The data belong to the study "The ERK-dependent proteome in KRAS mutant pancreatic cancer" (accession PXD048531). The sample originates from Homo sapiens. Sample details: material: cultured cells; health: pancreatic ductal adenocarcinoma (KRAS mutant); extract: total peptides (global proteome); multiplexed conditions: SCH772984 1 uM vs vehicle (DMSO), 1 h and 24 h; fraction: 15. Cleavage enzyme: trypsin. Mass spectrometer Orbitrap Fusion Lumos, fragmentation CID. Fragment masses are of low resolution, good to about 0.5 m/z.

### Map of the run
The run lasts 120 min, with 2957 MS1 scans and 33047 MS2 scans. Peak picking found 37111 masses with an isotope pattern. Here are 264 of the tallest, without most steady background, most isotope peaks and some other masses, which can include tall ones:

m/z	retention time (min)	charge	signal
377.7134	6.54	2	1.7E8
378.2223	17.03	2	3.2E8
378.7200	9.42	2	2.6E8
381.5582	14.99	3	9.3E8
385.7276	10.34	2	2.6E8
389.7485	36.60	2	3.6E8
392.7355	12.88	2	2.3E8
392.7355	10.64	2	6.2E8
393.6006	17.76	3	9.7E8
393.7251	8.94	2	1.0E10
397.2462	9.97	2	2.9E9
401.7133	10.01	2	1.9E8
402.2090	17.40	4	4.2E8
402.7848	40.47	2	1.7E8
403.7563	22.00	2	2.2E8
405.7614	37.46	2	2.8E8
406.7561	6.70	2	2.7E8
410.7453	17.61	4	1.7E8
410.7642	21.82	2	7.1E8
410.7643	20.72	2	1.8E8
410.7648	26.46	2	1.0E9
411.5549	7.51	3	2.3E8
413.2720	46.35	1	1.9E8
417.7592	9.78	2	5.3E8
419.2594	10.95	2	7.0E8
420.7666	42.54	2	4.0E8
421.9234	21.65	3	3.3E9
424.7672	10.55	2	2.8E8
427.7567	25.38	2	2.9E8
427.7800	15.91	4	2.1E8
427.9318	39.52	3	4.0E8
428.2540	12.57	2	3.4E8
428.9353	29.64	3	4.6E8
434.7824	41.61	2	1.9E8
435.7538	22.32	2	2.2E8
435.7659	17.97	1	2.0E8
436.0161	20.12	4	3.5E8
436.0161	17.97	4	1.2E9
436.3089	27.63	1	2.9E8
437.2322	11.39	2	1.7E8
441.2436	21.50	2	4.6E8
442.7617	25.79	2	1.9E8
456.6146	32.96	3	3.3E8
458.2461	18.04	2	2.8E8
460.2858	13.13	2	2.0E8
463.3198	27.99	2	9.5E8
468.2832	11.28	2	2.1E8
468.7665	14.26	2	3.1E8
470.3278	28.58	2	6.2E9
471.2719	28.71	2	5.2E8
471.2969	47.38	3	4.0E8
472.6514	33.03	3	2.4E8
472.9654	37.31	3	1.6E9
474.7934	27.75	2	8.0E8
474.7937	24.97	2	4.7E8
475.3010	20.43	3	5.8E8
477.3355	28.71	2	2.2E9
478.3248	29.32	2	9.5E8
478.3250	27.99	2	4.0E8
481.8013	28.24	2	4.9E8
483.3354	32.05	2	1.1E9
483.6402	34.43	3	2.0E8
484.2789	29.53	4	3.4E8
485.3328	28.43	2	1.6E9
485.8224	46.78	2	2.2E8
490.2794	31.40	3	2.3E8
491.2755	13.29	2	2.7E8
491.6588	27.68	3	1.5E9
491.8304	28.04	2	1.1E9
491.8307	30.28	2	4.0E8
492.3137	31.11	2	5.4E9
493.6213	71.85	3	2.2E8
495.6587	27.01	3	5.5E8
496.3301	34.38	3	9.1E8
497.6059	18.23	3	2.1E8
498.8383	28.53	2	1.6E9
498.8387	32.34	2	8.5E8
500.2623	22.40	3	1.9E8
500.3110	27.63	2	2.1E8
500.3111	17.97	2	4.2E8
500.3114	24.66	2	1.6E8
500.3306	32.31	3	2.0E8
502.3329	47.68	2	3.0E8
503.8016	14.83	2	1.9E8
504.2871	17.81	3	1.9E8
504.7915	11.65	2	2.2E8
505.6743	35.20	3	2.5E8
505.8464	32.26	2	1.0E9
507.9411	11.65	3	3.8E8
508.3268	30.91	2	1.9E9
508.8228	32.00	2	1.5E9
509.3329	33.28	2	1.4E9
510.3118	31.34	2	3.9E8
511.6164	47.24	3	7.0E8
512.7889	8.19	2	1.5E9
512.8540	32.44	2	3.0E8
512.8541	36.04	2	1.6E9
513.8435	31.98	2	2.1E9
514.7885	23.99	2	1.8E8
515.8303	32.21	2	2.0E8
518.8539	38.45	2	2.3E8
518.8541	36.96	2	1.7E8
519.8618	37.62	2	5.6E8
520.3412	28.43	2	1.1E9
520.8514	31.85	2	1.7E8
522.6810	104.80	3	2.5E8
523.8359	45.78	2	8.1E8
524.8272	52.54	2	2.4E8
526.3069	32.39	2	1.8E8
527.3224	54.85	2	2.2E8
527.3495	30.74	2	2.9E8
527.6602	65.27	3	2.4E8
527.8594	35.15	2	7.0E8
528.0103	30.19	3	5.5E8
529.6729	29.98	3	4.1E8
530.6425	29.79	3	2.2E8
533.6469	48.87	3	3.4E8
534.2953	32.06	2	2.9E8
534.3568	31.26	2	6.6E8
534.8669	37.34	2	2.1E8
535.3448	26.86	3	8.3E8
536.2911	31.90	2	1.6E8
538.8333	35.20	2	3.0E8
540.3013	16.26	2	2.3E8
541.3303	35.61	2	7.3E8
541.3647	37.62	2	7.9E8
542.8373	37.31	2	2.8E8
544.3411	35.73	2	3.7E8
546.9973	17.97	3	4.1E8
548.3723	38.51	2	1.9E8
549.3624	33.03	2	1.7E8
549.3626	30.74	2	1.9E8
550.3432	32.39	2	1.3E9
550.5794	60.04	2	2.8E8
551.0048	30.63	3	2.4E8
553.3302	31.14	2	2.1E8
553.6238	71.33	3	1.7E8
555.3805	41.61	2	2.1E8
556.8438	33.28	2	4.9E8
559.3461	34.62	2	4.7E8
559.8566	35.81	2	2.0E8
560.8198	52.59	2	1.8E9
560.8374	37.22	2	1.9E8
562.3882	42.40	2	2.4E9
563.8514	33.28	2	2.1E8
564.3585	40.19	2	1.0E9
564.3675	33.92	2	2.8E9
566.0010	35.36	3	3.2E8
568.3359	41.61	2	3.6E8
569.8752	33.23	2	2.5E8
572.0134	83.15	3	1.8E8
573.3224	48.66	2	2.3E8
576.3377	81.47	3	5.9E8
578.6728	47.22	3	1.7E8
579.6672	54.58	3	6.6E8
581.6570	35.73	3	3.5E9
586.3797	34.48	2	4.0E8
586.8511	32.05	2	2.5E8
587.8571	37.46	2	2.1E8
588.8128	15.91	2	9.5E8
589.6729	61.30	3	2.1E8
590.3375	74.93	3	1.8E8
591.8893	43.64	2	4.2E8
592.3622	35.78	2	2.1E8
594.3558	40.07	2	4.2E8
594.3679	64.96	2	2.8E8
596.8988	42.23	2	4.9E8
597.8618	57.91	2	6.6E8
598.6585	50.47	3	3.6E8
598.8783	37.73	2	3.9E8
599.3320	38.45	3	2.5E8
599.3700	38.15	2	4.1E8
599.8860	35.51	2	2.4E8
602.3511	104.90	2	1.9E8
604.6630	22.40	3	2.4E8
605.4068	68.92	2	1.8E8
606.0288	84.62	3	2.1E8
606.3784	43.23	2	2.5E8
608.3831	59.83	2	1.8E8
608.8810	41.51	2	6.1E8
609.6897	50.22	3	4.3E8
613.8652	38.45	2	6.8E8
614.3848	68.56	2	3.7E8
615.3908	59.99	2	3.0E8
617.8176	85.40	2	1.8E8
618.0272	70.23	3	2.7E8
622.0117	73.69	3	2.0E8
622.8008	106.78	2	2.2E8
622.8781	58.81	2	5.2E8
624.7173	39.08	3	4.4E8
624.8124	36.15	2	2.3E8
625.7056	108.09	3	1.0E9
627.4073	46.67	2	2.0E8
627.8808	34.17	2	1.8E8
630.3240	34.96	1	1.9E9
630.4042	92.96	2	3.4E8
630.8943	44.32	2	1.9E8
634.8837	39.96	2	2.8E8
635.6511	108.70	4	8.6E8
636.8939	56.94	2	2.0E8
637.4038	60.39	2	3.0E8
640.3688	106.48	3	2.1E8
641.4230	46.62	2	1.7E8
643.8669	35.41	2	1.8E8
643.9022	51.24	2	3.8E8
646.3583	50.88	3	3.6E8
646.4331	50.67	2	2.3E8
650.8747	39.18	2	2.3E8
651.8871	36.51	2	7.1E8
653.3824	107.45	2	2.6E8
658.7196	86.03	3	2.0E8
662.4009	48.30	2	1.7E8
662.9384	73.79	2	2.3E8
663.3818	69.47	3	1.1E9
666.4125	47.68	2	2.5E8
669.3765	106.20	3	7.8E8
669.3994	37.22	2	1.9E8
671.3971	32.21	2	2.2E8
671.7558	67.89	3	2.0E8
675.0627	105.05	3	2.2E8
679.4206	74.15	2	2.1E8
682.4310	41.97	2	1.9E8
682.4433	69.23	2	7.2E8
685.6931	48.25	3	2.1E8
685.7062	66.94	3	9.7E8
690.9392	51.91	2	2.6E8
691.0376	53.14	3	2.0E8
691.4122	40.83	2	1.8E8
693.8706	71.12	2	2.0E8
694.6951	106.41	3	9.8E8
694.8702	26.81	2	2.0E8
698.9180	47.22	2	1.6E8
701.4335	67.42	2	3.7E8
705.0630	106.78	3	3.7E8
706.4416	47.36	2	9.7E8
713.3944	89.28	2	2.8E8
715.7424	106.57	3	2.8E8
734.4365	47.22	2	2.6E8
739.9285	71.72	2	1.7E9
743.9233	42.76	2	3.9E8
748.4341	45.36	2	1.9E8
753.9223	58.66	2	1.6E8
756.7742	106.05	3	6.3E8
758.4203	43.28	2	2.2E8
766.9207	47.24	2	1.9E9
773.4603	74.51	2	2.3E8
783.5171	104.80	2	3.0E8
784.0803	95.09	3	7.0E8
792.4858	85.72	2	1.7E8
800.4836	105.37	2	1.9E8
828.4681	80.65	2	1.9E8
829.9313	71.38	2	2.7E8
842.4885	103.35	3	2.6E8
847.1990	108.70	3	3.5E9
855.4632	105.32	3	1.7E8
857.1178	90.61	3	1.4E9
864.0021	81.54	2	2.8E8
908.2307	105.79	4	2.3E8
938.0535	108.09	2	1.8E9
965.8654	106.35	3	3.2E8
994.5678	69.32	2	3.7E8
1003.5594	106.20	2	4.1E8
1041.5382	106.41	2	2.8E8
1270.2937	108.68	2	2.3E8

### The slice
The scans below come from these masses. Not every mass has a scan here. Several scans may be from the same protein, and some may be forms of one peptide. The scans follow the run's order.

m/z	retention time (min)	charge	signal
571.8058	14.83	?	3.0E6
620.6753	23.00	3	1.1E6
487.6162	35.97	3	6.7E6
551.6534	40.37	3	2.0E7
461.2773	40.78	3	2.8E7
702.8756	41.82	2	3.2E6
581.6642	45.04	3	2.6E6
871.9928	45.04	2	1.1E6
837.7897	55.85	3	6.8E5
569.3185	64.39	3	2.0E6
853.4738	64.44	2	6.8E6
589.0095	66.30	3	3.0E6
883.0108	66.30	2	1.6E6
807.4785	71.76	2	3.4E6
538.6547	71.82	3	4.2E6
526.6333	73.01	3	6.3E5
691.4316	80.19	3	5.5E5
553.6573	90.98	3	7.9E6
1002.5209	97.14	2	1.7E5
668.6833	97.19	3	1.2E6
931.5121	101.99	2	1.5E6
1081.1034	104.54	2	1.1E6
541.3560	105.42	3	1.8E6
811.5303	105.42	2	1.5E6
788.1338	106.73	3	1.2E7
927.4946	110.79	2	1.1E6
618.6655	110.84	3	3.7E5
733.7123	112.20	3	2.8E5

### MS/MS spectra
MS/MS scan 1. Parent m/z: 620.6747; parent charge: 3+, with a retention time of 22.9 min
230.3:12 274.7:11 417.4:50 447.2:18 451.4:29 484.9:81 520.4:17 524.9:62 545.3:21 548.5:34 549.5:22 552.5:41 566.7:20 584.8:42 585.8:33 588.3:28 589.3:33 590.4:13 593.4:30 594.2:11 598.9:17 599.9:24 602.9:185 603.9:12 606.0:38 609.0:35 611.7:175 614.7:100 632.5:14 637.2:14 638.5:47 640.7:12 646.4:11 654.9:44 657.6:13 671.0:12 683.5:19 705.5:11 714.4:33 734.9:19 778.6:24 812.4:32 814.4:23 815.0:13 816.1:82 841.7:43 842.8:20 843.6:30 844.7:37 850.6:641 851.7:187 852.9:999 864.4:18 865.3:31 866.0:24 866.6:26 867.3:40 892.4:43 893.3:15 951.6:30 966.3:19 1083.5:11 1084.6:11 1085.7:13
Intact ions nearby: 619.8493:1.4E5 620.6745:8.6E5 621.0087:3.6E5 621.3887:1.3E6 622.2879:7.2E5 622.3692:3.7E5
Assignments:
  451.4 y1
  484.9 b5++
  552.5 y2
  589.3 y7++
  614.7 prec-H2O+++
  654.9 b8++
  812.4 b4
  892.4 y5
  893.3 y5 M+1
Peptide call: (tmtpro)-SQYERPNETK(tmtpro) [strong, 90%]
Source protein: Cytoskeleton-associated protein 2-like (CKAP2L, Q8IYA6)

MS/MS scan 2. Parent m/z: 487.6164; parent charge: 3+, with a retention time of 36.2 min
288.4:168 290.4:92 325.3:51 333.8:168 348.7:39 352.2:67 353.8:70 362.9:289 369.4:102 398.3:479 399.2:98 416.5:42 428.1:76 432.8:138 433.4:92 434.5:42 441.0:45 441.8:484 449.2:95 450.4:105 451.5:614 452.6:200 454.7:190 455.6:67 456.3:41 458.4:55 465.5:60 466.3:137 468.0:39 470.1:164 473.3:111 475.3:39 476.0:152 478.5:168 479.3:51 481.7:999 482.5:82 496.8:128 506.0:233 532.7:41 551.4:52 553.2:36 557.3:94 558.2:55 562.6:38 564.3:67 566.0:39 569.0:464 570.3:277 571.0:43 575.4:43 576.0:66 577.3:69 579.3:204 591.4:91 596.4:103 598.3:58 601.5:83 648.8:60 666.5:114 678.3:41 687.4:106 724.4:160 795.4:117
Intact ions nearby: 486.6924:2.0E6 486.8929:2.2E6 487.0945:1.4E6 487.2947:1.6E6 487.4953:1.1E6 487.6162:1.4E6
Assignments:
  290.4 y2++
  333.8 y3++
  362.9 b4++
  369.4 y4++
  398.3 b5++
  433.4 y5++ or y1-H2O
  441.8 b6++
  451.5 y1
  452.6 y1 M+1
  481.7 prec-H2O+++
  579.3 y2
  596.4 b3
  666.5 y3
  724.4 b4
  795.4 b5
Peptide call: (tmtpro)-FGSQASQK(tmtpro) [very strong, 99%]
Source protein: ADP-ribosylation factor GTPase-activating protein 1 (ARFGAP1, Q8N6T3)

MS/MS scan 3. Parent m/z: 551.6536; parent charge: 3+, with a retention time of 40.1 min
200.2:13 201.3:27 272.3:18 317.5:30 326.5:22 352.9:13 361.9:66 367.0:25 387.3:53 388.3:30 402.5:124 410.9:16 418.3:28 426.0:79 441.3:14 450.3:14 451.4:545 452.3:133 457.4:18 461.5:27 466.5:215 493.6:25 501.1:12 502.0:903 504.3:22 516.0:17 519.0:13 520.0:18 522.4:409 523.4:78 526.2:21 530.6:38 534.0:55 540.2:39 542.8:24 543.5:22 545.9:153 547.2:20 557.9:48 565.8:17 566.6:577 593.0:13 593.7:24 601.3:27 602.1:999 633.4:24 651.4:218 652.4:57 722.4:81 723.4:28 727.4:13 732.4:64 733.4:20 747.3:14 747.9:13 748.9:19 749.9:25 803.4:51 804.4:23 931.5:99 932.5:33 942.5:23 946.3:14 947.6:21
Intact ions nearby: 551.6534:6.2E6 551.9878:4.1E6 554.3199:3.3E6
Assignments:
  402.5 b5++
  418.3 b1
  451.4 y1
  452.3 y1 M+1
  461.5 y6++
  466.5 b6++
  502.0 b7++
  504.3 y2-H2O
  522.4 y2
  523.4 y2 M+1
  545.9 prec-H2O+++
  547.2 b2
  566.6 b8++
  602.1 b9++
  633.4 y3-H2O
  651.4 y3
  652.4 y3 M+1
  722.4 y4
  723.4 y4 M+1
  732.4 b4
  733.4 b4 M+1
  803.4 b5
  804.4 b5 M+1
  931.5 b6
  932.5 b6 M+1
Peptide call: (tmtpro)-LEGQAQAEAK(tmtpro) [very strong, 99%]
Source protein: Pescadillo homolog (PES1, O00541)

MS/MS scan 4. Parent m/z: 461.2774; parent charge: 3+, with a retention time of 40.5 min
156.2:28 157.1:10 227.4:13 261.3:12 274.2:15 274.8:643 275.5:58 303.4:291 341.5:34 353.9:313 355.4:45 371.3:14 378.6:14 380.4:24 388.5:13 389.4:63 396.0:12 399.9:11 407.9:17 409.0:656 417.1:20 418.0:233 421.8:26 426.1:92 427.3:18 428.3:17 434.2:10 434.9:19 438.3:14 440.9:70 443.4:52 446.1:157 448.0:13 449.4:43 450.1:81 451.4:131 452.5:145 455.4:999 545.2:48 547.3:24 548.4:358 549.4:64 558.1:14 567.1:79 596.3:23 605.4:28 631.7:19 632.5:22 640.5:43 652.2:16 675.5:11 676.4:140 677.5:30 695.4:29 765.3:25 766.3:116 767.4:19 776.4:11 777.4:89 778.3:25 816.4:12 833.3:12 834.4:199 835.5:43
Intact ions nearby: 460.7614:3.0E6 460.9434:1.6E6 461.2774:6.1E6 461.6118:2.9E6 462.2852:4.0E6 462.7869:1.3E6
Assignments:
  274.8 y2++
  303.4 y3++
  353.9 y4++
  389.4 b4++
  409.0 b5-H2O++
  418.0 b5++
  451.4 y1
  455.4 prec-H2O+++
  547.3 b2
  548.4 y2
  549.4 y2 M+1
  605.4 y3
  676.4 b3
  677.5 b3 M+1
  777.4 b4
  778.3 b4 M+1
  834.4 b5
Peptide call: (tmtpro)-ELETGPK(tmtpro) [very strong, 99%]
Source protein: Src substrate cortactin (CTTN, Q14247)

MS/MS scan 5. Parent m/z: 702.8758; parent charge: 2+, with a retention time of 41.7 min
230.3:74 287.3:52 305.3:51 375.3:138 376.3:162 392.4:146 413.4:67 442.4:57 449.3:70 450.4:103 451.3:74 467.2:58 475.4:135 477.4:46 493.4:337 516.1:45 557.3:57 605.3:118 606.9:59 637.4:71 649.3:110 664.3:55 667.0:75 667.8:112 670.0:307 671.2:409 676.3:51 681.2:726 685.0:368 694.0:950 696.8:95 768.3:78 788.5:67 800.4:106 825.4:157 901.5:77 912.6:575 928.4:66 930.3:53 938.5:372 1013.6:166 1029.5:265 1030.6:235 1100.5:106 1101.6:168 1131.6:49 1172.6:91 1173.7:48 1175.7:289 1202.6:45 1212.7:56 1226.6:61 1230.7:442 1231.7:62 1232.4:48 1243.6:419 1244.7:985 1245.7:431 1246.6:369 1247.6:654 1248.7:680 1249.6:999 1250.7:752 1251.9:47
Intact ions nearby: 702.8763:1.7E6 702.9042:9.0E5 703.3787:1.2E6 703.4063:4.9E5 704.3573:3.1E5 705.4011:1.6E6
Assignments:
  287.3 y2-NH3
  376.3 b1
  449.3 a2
  467.2 y3
  477.4 b2
  605.3 b3
  637.4 y5
  694.0 prec-H2O++
  800.4 y6
  825.4 b5
  928.4 y7
  938.5 b6
  1029.5 y8
  1101.6 b7
  1202.6 a8
  1212.7 b8-H2O
  1230.7 b8
  1231.7 b8 M+1
Peptide call: (tmtpro)-ATQYGIYER [very strong, 99%]
Source protein: Palmitoyltransferase ZDHHC17 (ZDHHC17, Q8IUH5)

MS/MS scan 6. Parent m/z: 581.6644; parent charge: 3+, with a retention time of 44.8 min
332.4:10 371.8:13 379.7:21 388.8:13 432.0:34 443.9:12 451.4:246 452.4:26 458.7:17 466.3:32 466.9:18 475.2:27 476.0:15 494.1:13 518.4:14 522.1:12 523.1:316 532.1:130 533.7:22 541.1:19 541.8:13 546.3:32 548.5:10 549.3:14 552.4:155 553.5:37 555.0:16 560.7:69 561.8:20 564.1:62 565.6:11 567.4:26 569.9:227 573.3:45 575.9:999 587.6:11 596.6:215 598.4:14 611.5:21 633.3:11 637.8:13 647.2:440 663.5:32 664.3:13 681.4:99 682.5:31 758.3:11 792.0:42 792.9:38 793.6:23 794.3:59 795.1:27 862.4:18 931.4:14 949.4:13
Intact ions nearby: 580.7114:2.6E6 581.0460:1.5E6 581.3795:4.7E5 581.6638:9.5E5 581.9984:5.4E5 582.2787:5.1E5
Assignments:
  451.4 y1
  452.4 y1 M+1
  466.3 b6-H2O++
  475.2 b6++
  523.1 b7-H2O++
  532.1 b7++
  552.4 y2
  553.5 y2 M+1
  569.9 y7++
  575.9 prec-H2O+++
  596.6 b8++
  647.2 b9++
  681.4 y3
  682.5 y3 M+1
Peptide call: (tmtpro)-NVSQESLETK(tmtpro) [very strong, 99%]
Source protein: Telomere-associated protein RIF1 (RIF1, Q5UIP0)

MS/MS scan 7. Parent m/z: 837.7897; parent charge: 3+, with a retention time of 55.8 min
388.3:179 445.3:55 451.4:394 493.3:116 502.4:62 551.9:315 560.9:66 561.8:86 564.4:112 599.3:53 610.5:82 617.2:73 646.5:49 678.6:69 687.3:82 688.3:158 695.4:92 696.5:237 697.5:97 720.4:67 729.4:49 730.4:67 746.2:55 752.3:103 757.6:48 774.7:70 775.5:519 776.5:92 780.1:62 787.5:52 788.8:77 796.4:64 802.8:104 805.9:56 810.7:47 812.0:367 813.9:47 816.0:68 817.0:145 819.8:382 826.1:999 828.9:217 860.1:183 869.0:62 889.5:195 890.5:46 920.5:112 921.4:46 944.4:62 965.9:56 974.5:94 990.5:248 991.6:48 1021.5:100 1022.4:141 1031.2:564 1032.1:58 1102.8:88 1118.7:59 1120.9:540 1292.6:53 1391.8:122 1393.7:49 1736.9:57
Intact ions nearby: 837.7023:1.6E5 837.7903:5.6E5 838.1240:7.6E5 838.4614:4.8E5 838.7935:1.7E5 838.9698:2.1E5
Assignments:
  388.3 y4++
  445.3 y5++
  451.4 y1
  564.4 y2
  610.5 y8++
  678.6 y3
  687.3 y10-H2O++
  688.3 b11-H2O++ or y10-NH3++
  696.5 y10++
  720.4 b4
  746.2 y11++
  752.3 b12-H2O++
  757.6 y4-H2O
  775.5 y4
  776.5 y4 M+1
  787.5 y12-H2O++
  796.4 y12++
  802.8 b13-H2O++
  812.0 b13++
  860.1 b14-H2O++
  869.0 b14++
  889.5 y5
  890.5 y5 M+1
  920.5 b6
  921.4 b6 M+1
  974.5 b16++
  990.5 y6
  991.6 y6 M+1
  1021.5 b7
  1022.4 b17-H2O++ or b17-NH3++
  1031.2 b17++
  1102.8 b8-H2O
  1118.7 y7
  1120.9 b8
  1292.6 b10
  1391.8 y10
  1393.7 b11
  1736.9 b14
Peptide call: (tmtpro)-TQADVTTVN(deam)GTQTNPNIK(tmtpro) [strong, 95%]
Source protein: Cytoskeleton-associated protein 2-like (CKAP2L, Q8IYA6)

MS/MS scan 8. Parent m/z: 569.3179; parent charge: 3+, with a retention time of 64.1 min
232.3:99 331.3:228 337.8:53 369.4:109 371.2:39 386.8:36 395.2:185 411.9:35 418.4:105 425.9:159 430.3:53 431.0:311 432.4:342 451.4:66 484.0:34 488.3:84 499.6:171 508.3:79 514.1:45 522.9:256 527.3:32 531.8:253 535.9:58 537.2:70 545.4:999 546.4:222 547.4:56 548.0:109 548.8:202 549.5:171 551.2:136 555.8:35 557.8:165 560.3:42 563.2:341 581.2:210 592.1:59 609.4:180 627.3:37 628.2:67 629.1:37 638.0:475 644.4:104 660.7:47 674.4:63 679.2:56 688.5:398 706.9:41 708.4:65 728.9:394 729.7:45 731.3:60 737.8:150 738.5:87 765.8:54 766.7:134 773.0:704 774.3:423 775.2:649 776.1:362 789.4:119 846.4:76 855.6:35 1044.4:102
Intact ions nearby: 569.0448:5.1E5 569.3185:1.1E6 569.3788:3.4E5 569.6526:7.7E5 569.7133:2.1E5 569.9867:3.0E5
Assignments:
  232.3 y2
  331.3 y3
  418.4 b1
  431.0 b5++
  432.4 y4
  488.3 b6++
  522.9 b7-H2O++
  527.3 y5-H2O
  531.8 b7++
  545.4 y5
  581.2 y11++ or b8++
  638.0 b9++
  644.4 y6
  674.4 b3
  688.5 b10++
  728.9 b11-H2O++
  731.3 y7
  737.8 b11++
  766.7 b12++
  789.4 b4
  846.4 y8
Peptide call: (tmtpro)-IQQDADSVITVGR [very strong, 99%]
Source protein: Golgi resident protein GCP60 (ACBD3, Q9H3P7)

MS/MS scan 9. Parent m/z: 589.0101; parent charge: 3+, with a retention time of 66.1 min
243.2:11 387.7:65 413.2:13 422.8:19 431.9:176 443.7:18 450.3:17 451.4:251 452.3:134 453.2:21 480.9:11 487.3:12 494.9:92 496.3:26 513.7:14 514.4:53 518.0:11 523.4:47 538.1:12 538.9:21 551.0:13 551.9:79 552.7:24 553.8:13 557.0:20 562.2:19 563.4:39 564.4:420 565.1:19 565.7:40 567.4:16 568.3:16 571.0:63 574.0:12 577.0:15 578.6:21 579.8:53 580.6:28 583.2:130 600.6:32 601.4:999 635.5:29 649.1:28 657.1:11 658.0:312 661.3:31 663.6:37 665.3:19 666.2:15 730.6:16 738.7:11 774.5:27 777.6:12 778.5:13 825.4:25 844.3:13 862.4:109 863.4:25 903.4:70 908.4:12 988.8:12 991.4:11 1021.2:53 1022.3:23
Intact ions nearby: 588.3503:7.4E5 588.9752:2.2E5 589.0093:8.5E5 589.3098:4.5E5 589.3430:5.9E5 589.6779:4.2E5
Assignments:
  451.4 y1
  494.9 b5++
  551.9 b6++
  564.4 y2
  583.2 prec-H2O+++
  601.4 b7++
  649.1 b8-H2O++
  658.0 b8++
  663.6 y3
  825.4 b4
Peptide call: (tmtpro)-TQQYYNVLK(tmtpro) [very strong, 99%]
Source protein: Medium-chain acyl-CoA ligase ACSF2, mitochondrial (ACSF2, Q96CM8)

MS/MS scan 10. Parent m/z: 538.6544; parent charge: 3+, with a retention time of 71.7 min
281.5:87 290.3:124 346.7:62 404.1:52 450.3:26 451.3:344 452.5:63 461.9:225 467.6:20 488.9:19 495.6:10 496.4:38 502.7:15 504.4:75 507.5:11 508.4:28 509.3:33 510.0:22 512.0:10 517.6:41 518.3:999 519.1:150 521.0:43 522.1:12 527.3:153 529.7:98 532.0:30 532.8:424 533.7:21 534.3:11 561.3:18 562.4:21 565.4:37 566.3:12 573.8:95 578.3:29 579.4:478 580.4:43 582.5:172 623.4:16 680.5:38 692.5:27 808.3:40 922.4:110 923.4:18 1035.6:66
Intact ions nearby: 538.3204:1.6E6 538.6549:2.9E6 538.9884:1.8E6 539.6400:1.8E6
Assignments:
  290.3 y2++
  346.7 y3++
  451.3 y1
  452.5 y1 M+1
  461.9 b5++
  509.3 b6-H2O++
  518.3 b6++
  532.8 prec-H2O+++
  562.4 y2-NH3
  565.4 b2
  566.3 b2 M+1
  579.4 y2
  580.4 y2 M+1
  582.5 b7++
  680.5 b3
  692.5 y3
  922.4 b5
  923.4 b5 M+1
  1035.6 b6
Peptide call: (tmtpro)-FLDQNLQK(tmtpro) [very strong, 99%]
Source protein: Desmoplakin (DSP, P15924)

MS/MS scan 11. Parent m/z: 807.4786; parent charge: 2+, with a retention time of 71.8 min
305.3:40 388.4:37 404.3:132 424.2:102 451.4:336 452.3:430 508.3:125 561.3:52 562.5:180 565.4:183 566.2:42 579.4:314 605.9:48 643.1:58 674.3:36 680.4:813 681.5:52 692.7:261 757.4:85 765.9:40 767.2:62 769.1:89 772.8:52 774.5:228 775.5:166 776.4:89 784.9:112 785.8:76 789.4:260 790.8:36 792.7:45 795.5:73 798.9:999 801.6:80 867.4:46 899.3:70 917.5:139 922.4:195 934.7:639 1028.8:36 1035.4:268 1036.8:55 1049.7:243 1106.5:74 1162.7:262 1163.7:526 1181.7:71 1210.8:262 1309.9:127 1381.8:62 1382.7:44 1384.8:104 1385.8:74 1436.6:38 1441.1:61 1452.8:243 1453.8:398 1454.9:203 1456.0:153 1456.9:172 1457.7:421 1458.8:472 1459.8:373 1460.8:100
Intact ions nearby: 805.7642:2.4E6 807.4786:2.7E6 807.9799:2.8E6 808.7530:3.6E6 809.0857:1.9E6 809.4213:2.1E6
The same neutral mass as scan 10, in a different charge state and at about the same time. Shared peaks include scan 10's b2, b3, b5, y1, y2 and y3.
Assignments:
  424.2 a1
  451.4 y1
  452.3 b1
  561.3 y2-H2O
  562.5 y2-NH3
  565.4 b2
  566.2 b2 M+1
  579.4 y2
  680.4 b3
  681.5 b3 M+1
  692.7 y3
  798.9 prec-H2O++
  917.5 y5-NH3
  922.4 b5
  934.7 y5
  1049.7 y6
  1162.7 y7
  1163.7 b7
Peptide call: (tmtpro)-FLDQNLQK(tmtpro) [very strong, 99%]
Source protein: Desmoplakin (DSP, P15924)

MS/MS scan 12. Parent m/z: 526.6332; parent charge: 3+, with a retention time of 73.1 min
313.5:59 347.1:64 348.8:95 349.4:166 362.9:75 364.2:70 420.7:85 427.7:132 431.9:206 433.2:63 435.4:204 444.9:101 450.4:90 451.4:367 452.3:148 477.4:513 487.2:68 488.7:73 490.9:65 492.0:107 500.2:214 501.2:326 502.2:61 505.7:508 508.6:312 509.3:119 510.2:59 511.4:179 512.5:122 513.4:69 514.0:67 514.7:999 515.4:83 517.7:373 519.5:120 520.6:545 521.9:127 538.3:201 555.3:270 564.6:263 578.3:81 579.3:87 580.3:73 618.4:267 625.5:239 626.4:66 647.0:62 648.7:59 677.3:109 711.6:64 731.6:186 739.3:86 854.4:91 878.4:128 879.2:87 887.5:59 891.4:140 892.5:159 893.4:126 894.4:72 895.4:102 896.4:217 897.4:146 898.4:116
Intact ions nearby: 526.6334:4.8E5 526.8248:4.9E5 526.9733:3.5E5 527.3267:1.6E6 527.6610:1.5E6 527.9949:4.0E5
Assignments:
  362.9 y4++
  427.7 b4++
  433.2 y1-H2O
  451.4 y1
  477.4 b5++
  538.3 y2
  625.5 y3
  626.4 y3 M+1
  854.4 b4
Peptide call: (tmtpro)-FEIC(cam)VSSK(tmtpro) [strong, 90%]
Source protein: Endonuclease/exonuclease/phosphatase family domain-containing protein 1 (EEPD1, Q7L9B9)

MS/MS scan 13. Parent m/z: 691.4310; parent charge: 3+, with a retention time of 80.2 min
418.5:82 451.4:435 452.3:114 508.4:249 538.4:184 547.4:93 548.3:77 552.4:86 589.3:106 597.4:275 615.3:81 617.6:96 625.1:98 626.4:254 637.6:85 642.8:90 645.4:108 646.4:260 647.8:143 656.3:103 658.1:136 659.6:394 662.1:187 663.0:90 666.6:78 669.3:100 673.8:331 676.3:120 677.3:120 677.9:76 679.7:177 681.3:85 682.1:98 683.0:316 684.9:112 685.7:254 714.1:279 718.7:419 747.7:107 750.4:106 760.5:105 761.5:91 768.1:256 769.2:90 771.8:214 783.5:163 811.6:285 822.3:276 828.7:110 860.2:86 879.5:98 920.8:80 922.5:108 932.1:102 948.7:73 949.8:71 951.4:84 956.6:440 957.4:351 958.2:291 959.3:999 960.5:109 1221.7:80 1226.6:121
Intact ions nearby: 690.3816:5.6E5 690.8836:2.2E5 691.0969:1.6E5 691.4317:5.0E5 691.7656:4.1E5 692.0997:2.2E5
Assignments:
  418.5 b1
  451.4 y1
  452.3 y1 M+1
  538.4 y2
  597.4 b5++
  637.6 y3
  646.4 b3
  662.1 b6++
  685.7 prec-H2O+++
  714.1 y7++
  718.7 b7++
  750.4 y4
  768.1 b8++
  771.8 y8++
  811.6 b9++
  879.5 y5
Peptide call: (tmtpro)-LLDK(tmtpro)DELVSK(tmtpro) [very strong, 99%]
Source protein: tRNA (guanosine(18)-2'-O)-methyltransferase TARBP1 (TARBP1, Q13395)

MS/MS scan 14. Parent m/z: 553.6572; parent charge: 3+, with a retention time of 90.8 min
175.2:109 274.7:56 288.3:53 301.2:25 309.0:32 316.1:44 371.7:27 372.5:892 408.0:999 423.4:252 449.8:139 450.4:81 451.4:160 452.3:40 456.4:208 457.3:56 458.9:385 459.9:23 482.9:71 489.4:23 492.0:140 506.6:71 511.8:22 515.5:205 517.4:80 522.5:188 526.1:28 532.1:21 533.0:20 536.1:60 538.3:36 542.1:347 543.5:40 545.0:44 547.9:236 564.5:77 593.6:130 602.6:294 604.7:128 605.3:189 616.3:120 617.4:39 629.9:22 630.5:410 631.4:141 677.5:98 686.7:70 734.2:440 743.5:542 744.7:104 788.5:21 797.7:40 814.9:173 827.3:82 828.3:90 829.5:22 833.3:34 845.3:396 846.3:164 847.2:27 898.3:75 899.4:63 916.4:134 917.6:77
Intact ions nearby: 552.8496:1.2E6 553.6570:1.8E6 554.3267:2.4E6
Assignments:
  175.2 y1
  288.3 y2
  372.5 b4++
  408.0 b5++
  423.4 y7++
  456.4 y4
  457.3 y4 M+1
  458.9 y8++
  489.4 a2
  515.5 y9++
  517.4 b2
  522.5 b7++
  547.9 prec-H2O+++
  593.6 b8-H2O++
  602.6 b8++
  616.3 y5
  617.4 y5 M+1
  630.5 b3
  631.4 b3 M+1
  677.5 b10-H2O++
  734.2 b11-H2O++
  845.3 y7
  846.3 y7 M+1
  916.4 y8
  917.6 y8 M+1
Peptide call: (tmtpro)-LVILANN(deam)C(cam)PALR [moderate, 75%]; else (tmtpro)-LVILAN(deam)NC(cam)PALR [very weak, 25%]
The doubt is over which residue is modified.
Source protein: Large ribosomal subunit protein eL30 (RPL30, P62888)

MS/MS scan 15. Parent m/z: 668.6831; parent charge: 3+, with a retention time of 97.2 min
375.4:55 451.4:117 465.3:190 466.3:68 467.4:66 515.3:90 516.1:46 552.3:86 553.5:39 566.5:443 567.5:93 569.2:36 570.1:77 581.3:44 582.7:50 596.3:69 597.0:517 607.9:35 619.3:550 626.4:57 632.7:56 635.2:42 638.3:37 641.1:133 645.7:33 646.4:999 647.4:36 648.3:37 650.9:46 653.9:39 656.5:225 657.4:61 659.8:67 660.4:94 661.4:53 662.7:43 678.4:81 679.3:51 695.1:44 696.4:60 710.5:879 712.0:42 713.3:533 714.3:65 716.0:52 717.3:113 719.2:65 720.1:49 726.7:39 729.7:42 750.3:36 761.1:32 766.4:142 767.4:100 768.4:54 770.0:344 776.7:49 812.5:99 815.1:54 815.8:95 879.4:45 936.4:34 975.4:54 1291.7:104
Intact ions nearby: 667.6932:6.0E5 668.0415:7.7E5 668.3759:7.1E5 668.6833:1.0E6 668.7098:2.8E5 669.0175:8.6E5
Assignments:
  451.4 b5++
  515.3 b6++
  597.0 b7++
  646.4 b8++
  660.4 b3
  661.4 b3 M+1
  695.1 b9++
  696.4 y6-NH3
  713.3 y6
  714.3 y6 M+1
  812.5 y7
  815.8 b11++
  975.4 y8
  1291.7 b8
Peptide call: (tmtpro)-EPELQQYVPQLQNN [strong, 90%]
Source protein: Eukaryotic translation initiation factor 3 subunit A (EIF3A, Q14152)

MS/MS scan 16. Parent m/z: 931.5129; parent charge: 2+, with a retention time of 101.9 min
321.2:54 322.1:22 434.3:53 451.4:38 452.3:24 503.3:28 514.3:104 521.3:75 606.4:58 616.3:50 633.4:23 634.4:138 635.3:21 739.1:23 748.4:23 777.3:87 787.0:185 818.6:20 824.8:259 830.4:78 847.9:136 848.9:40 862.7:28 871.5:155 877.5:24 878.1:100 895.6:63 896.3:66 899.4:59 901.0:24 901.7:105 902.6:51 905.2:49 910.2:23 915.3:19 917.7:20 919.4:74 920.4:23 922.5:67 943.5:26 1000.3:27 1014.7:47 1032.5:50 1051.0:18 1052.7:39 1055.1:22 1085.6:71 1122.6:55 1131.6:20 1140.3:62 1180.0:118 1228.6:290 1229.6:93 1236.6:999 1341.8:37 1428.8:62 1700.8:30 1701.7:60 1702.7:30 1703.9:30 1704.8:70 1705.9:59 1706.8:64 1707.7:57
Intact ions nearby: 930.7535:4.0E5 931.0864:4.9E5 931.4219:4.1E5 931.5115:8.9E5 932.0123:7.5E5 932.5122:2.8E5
Assignments:
  434.3 b1
  503.3 b2-H2O
  521.3 b2
  606.4 a3
  616.3 b3-H2O
  634.4 b3
  635.3 b3 M+1
  777.3 y6
  919.4 y8
  920.4 y8 M+1
  922.5 prec-H2O++
  943.5 b6
  1014.7 b7
  1032.5 y9
  1085.6 b8
  1131.6 y10
  1228.6 y11
  1229.6 y11 M+1
  1341.8 y12
  1428.8 y13
Peptide call: (tmtpro)-ESLPVIAAPSMWTR [very strong, 99%]
Source protein: Golgi resident protein GCP60 (ACBD3, Q9H3P7)

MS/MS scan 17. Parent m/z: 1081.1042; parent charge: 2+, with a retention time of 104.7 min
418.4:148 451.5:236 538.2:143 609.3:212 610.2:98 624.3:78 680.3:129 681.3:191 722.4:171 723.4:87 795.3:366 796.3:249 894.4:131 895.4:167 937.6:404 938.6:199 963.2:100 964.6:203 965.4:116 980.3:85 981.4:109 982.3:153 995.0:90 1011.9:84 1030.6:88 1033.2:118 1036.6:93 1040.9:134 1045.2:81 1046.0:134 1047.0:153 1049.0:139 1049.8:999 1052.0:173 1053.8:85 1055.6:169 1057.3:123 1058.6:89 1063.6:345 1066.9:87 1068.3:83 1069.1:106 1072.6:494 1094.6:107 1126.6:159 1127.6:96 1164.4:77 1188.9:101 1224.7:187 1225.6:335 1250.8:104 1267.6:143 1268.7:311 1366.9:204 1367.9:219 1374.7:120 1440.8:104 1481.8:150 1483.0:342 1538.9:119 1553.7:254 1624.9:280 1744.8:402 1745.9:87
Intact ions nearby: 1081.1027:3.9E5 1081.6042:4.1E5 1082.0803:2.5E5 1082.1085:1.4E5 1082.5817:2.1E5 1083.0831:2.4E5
Assignments:
  418.4 b1
  451.5 y1
  538.2 y2
  609.3 y3
  610.2 y3 M+1
  680.3 b3
  722.4 y4
  723.4 y4 M+1
  795.3 b4
  894.4 b5
  937.6 y6
  938.6 y6 M+1
  981.4 b6
  1036.6 y7
  1224.7 b9
  1250.8 y10-NH3
  1267.6 y10
  1366.9 y11
  1367.9 y11 M+1
  1481.8 y12
Peptide call: (tmtpro)-IFDDVSSGVSQLASK(tmtpro) [very strong, 99%]
Source protein: ADP-ribosylation factor GTPase-activating protein 1 (ARFGAP1, Q8N6T3)

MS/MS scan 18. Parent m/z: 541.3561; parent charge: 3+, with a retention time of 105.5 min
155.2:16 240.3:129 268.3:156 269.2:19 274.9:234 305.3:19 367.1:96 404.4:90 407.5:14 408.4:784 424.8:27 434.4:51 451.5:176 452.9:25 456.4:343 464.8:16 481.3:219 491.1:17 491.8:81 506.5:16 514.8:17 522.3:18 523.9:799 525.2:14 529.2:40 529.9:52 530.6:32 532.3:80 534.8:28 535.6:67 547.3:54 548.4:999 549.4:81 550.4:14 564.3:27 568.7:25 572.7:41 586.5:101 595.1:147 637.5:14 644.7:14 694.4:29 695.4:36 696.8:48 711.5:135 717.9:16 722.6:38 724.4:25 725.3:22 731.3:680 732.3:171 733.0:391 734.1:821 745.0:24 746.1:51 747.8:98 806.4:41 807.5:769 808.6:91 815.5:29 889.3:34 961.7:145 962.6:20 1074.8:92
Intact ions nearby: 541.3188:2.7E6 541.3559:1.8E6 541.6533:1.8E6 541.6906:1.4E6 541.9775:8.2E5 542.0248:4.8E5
Assignments:
  274.9 y2++
  404.4 b4++
  408.4 y5++
  434.4 y1-NH3
  451.5 y1
  452.9 b5++
  481.3 b6++
  535.6 prec-H2O+++
  548.4 y2
  549.4 y2 M+1
  586.5 b8++
  694.4 b3
  807.5 b4
  808.6 b4 M+1
  815.5 y5
  961.7 b6
  962.6 b6 M+1
  1074.8 b7
Peptide call: (tmtpro)-LYIIPGIPK(tmtpro) [very strong, 98%]
Source protein: m7GpppN-mRNA hydrolase (DCP2, Q8IU60)

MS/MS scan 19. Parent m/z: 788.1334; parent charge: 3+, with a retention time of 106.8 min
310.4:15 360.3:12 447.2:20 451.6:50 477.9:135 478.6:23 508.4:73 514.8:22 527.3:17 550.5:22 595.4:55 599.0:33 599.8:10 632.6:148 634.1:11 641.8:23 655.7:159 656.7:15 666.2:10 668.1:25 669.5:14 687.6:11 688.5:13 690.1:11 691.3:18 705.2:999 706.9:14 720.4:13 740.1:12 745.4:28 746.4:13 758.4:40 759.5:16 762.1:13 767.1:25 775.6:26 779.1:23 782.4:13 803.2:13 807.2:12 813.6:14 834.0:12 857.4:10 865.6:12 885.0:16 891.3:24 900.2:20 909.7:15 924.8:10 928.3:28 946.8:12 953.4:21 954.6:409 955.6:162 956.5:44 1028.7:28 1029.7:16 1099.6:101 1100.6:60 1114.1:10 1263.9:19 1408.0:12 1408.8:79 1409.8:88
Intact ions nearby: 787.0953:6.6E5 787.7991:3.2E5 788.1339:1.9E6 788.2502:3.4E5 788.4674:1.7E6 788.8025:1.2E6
Assignments:
  477.9 y6++
  508.4 y2
  514.8 b7++
  550.5 b8++
  595.4 y3
  599.0 b9++
  632.6 y9++
  655.7 b10++
  668.1 y10++
  705.2 b11++
  745.4 b4
  746.4 b4 M+1
  758.4 y4
  759.5 y4 M+1
  928.3 b15++
  954.6 y6
  955.6 y6 M+1
  1028.7 b7
  1029.7 b7 M+1
  1099.6 b8
  1100.6 b8 M+1
  1408.8 b11
Peptide call: (tmtpro)-LVLDPGEAPLVPVYSGK(tmtpro) [very strong, 99%]
Source protein: NFATC2-interacting protein (NFATC2IP, Q8NCF5)

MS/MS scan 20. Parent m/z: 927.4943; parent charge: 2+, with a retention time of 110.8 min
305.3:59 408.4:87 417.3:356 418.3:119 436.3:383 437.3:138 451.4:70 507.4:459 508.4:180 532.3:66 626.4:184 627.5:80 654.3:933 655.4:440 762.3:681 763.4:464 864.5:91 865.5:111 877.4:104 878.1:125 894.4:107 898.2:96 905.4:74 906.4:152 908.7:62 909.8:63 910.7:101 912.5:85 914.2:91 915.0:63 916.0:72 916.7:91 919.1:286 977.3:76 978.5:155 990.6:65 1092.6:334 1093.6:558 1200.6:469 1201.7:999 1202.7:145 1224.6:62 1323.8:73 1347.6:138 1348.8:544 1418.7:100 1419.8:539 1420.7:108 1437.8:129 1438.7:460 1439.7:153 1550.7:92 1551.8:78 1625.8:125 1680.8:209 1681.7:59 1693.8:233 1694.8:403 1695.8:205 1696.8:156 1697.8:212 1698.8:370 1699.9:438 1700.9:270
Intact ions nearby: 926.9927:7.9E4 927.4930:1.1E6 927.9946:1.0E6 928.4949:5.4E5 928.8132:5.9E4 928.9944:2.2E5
Assignments:
  408.4 a1
  417.3 y3
  418.3 y3 M+1
  436.3 b1
  437.3 b1 M+1
  507.4 b2
  508.4 b2 M+1
  532.3 y4
  626.4 a3
  654.3 b3
  655.4 b3 M+1
  762.3 y6
  864.5 b5
  877.4 y7
  990.6 y8
  1092.6 b7
  1200.6 y10
  1347.6 y11
  1418.7 y12
  1419.8 b10-H2O
  1420.7 b10-H2O M+1
  1437.8 b10
  1550.7 b11
  1551.8 b11 M+1
Peptide call: (tmtpro)-MAFPLLDMVDLER [very strong, 99%]
Source protein: Haloacid dehalogenase-like hydrolase domain-containing 5 (HDHD5, Q9BXW7)

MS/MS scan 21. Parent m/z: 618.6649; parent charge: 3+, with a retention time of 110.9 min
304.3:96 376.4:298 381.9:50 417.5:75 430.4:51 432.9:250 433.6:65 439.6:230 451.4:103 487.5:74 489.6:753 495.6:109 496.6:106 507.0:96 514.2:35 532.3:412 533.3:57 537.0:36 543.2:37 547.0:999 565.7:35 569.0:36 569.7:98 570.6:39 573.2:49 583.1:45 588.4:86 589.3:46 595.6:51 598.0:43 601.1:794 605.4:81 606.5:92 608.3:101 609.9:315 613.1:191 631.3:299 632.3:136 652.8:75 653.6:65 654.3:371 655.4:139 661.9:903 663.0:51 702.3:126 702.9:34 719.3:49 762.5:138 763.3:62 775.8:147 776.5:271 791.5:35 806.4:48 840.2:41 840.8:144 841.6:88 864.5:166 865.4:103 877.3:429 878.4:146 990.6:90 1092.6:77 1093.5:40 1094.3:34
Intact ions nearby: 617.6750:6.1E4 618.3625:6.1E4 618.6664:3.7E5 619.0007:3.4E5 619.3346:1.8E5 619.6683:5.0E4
The same neutral mass as scan 20, in a different charge state and at about the same time. The peaks in common include scan 20's b3, b5, b7, y4, y7 and y8.
Assignments:
  376.4 b4++
  381.9 y6++
  432.9 b5++
  439.6 y7++
  489.6 b6++
  495.6 y8++
  514.2 y4-H2O
  532.3 y4
  533.3 y4 M+1
  547.0 b7++
  601.1 y10++
  631.3 y5
  632.3 y5 M+1
  652.8 b9-H2O++
  654.3 b3
  655.4 b3 M+1
  661.9 b9++
  719.3 b10++
  775.8 b11++
  840.8 b12++
  864.5 b5
  865.4 b5 M+1
  877.3 y7
  878.4 y7 M+1
  990.6 y8
  1092.6 b7
  1093.5 b7 M+1
Peptide call: (tmtpro)-MAFPLLDMVDLER [very strong, 99%]
Source protein: Haloacid dehalogenase-like hydrolase domain-containing 5 (HDHD5, Q9BXW7)

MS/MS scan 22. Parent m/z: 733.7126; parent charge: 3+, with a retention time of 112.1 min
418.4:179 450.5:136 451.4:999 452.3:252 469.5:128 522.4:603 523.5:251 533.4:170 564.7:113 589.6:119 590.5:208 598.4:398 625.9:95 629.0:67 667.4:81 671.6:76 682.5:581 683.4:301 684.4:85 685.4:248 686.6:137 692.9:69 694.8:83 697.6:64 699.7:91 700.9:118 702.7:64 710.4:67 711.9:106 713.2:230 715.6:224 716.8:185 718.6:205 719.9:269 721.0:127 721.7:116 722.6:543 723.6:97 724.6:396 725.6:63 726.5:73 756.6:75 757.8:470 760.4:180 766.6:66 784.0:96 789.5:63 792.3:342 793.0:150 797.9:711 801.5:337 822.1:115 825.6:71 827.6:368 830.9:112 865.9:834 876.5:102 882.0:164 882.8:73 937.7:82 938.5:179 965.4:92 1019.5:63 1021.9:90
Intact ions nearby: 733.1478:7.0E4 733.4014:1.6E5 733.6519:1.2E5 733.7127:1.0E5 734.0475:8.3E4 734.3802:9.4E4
Assignments:
  418.4 b1
  451.4 y1
  452.3 y1 M+1
  598.4 y2
  667.4 y9++ or y3-H2O
  685.4 y3
  686.6 y3 M+1
  722.6 b10++
  756.6 y4
  757.8 b11++
  801.5 b12++
  827.6 y5
Peptide call: (tmtpro)-LPSS(ph)PVYEDAASFK(tmtpro) [moderate, 75%]; else (tmtpro)-LPS(ph)SPVYEDAASFK(tmtpro) [very weak, 20%]; else (tmtpro)-LPSSPVY(ph)EDAASFK(tmtpro) [very weak, 5%]
The doubt is over which residue is modified.
Source protein: Src substrate cortactin (CTTN, Q14247)

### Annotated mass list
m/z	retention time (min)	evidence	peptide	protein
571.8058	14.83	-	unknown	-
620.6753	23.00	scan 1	(tmtpro)-SQYERPNETK(tmtpro)	CKAP2L
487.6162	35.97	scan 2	(tmtpro)-FGSQASQK(tmtpro)	ARFGAP1
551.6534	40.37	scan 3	(tmtpro)-LEGQAQAEAK(tmtpro)	PES1
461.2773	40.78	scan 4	(tmtpro)-ELETGPK(tmtpro)	CTTN
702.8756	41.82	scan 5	(tmtpro)-ATQYGIYER	ZDHHC17
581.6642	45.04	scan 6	(tmtpro)-NVSQESLETK(tmtpro)	RIF1
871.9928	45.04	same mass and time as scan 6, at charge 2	(tmtpro)-NVSQESLETK(tmtpro)	RIF1
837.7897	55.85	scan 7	(tmtpro)-TQADVTTVN(deam)GTQTNPNIK(tmtpro)	CKAP2L
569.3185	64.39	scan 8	(tmtpro)-IQQDADSVITVGR	ACBD3
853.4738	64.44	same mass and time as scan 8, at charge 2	(tmtpro)-IQQDADSVITVGR	ACBD3
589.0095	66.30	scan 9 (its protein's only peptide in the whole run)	(tmtpro)-TQQYYNVLK(tmtpro)	ACSF2 (rests on one peptide)
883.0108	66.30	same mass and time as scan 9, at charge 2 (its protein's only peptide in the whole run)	(tmtpro)-TQQYYNVLK(tmtpro)	ACSF2 (rests on one peptide)
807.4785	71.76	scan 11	(tmtpro)-FLDQNLQK(tmtpro)	DSP
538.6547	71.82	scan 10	(tmtpro)-FLDQNLQK(tmtpro)	DSP
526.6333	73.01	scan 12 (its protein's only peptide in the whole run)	(tmtpro)-FEIC(cam)VSSK(tmtpro)	EEPD1 (rests on one peptide)
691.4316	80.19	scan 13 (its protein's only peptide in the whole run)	(tmtpro)-LLDK(tmtpro)DELVSK(tmtpro)	TARBP1 (rests on one peptide)
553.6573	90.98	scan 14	(tmtpro)-LVILANN(deam)C(cam)PALR (site uncertain)	RPL30
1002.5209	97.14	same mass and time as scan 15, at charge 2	(tmtpro)-EPELQQYVPQLQNN	EIF3A
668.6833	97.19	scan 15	(tmtpro)-EPELQQYVPQLQNN	EIF3A
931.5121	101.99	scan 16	(tmtpro)-ESLPVIAAPSMWTR	ACBD3
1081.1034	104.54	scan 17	(tmtpro)-IFDDVSSGVSQLASK(tmtpro)	ARFGAP1
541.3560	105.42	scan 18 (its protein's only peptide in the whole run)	(tmtpro)-LYIIPGIPK(tmtpro)	DCP2 (rests on one peptide)
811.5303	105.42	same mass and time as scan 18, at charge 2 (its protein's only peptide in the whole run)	(tmtpro)-LYIIPGIPK(tmtpro)	DCP2 (rests on one peptide)
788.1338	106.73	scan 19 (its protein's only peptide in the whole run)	(tmtpro)-LVLDPGEAPLVPVYSGK(tmtpro)	NFATC2IP (rests on one peptide)
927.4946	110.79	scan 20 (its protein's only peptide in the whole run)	(tmtpro)-MAFPLLDMVDLER	HDHD5 (rests on one peptide)
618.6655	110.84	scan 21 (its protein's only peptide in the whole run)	(tmtpro)-MAFPLLDMVDLER	HDHD5 (rests on one peptide)
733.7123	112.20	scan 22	(tmtpro)-LPSS(ph)PVYEDAASFK(tmtpro) (site uncertain)	CTTN

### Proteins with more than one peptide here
- Scans 1 and 7: 2 peptides of Cytoskeleton-associated protein 2-like (CKAP2L, Q8IYA6). These scans cover residues 308-317 and 439-456 of its 745 residues.
- Scans 2 and 17: 2 peptides of ADP-ribosylation factor GTPase-activating protein 1 (ARFGAP1, Q8N6T3). These scans cover residues 232-239 and 264-278 of its 406 residues.
- Scans 4 and 22: 2 peptides of Src substrate cortactin (CTTN, Q14247). These scans cover residues 73-79 and 415-428 of its 550 residues.
- Scans 8 and 16: 2 peptides of Golgi resident protein GCP60 (ACBD3, Q9H3P7). These scans cover residues 364-377 and 387-399 of its 528 residues.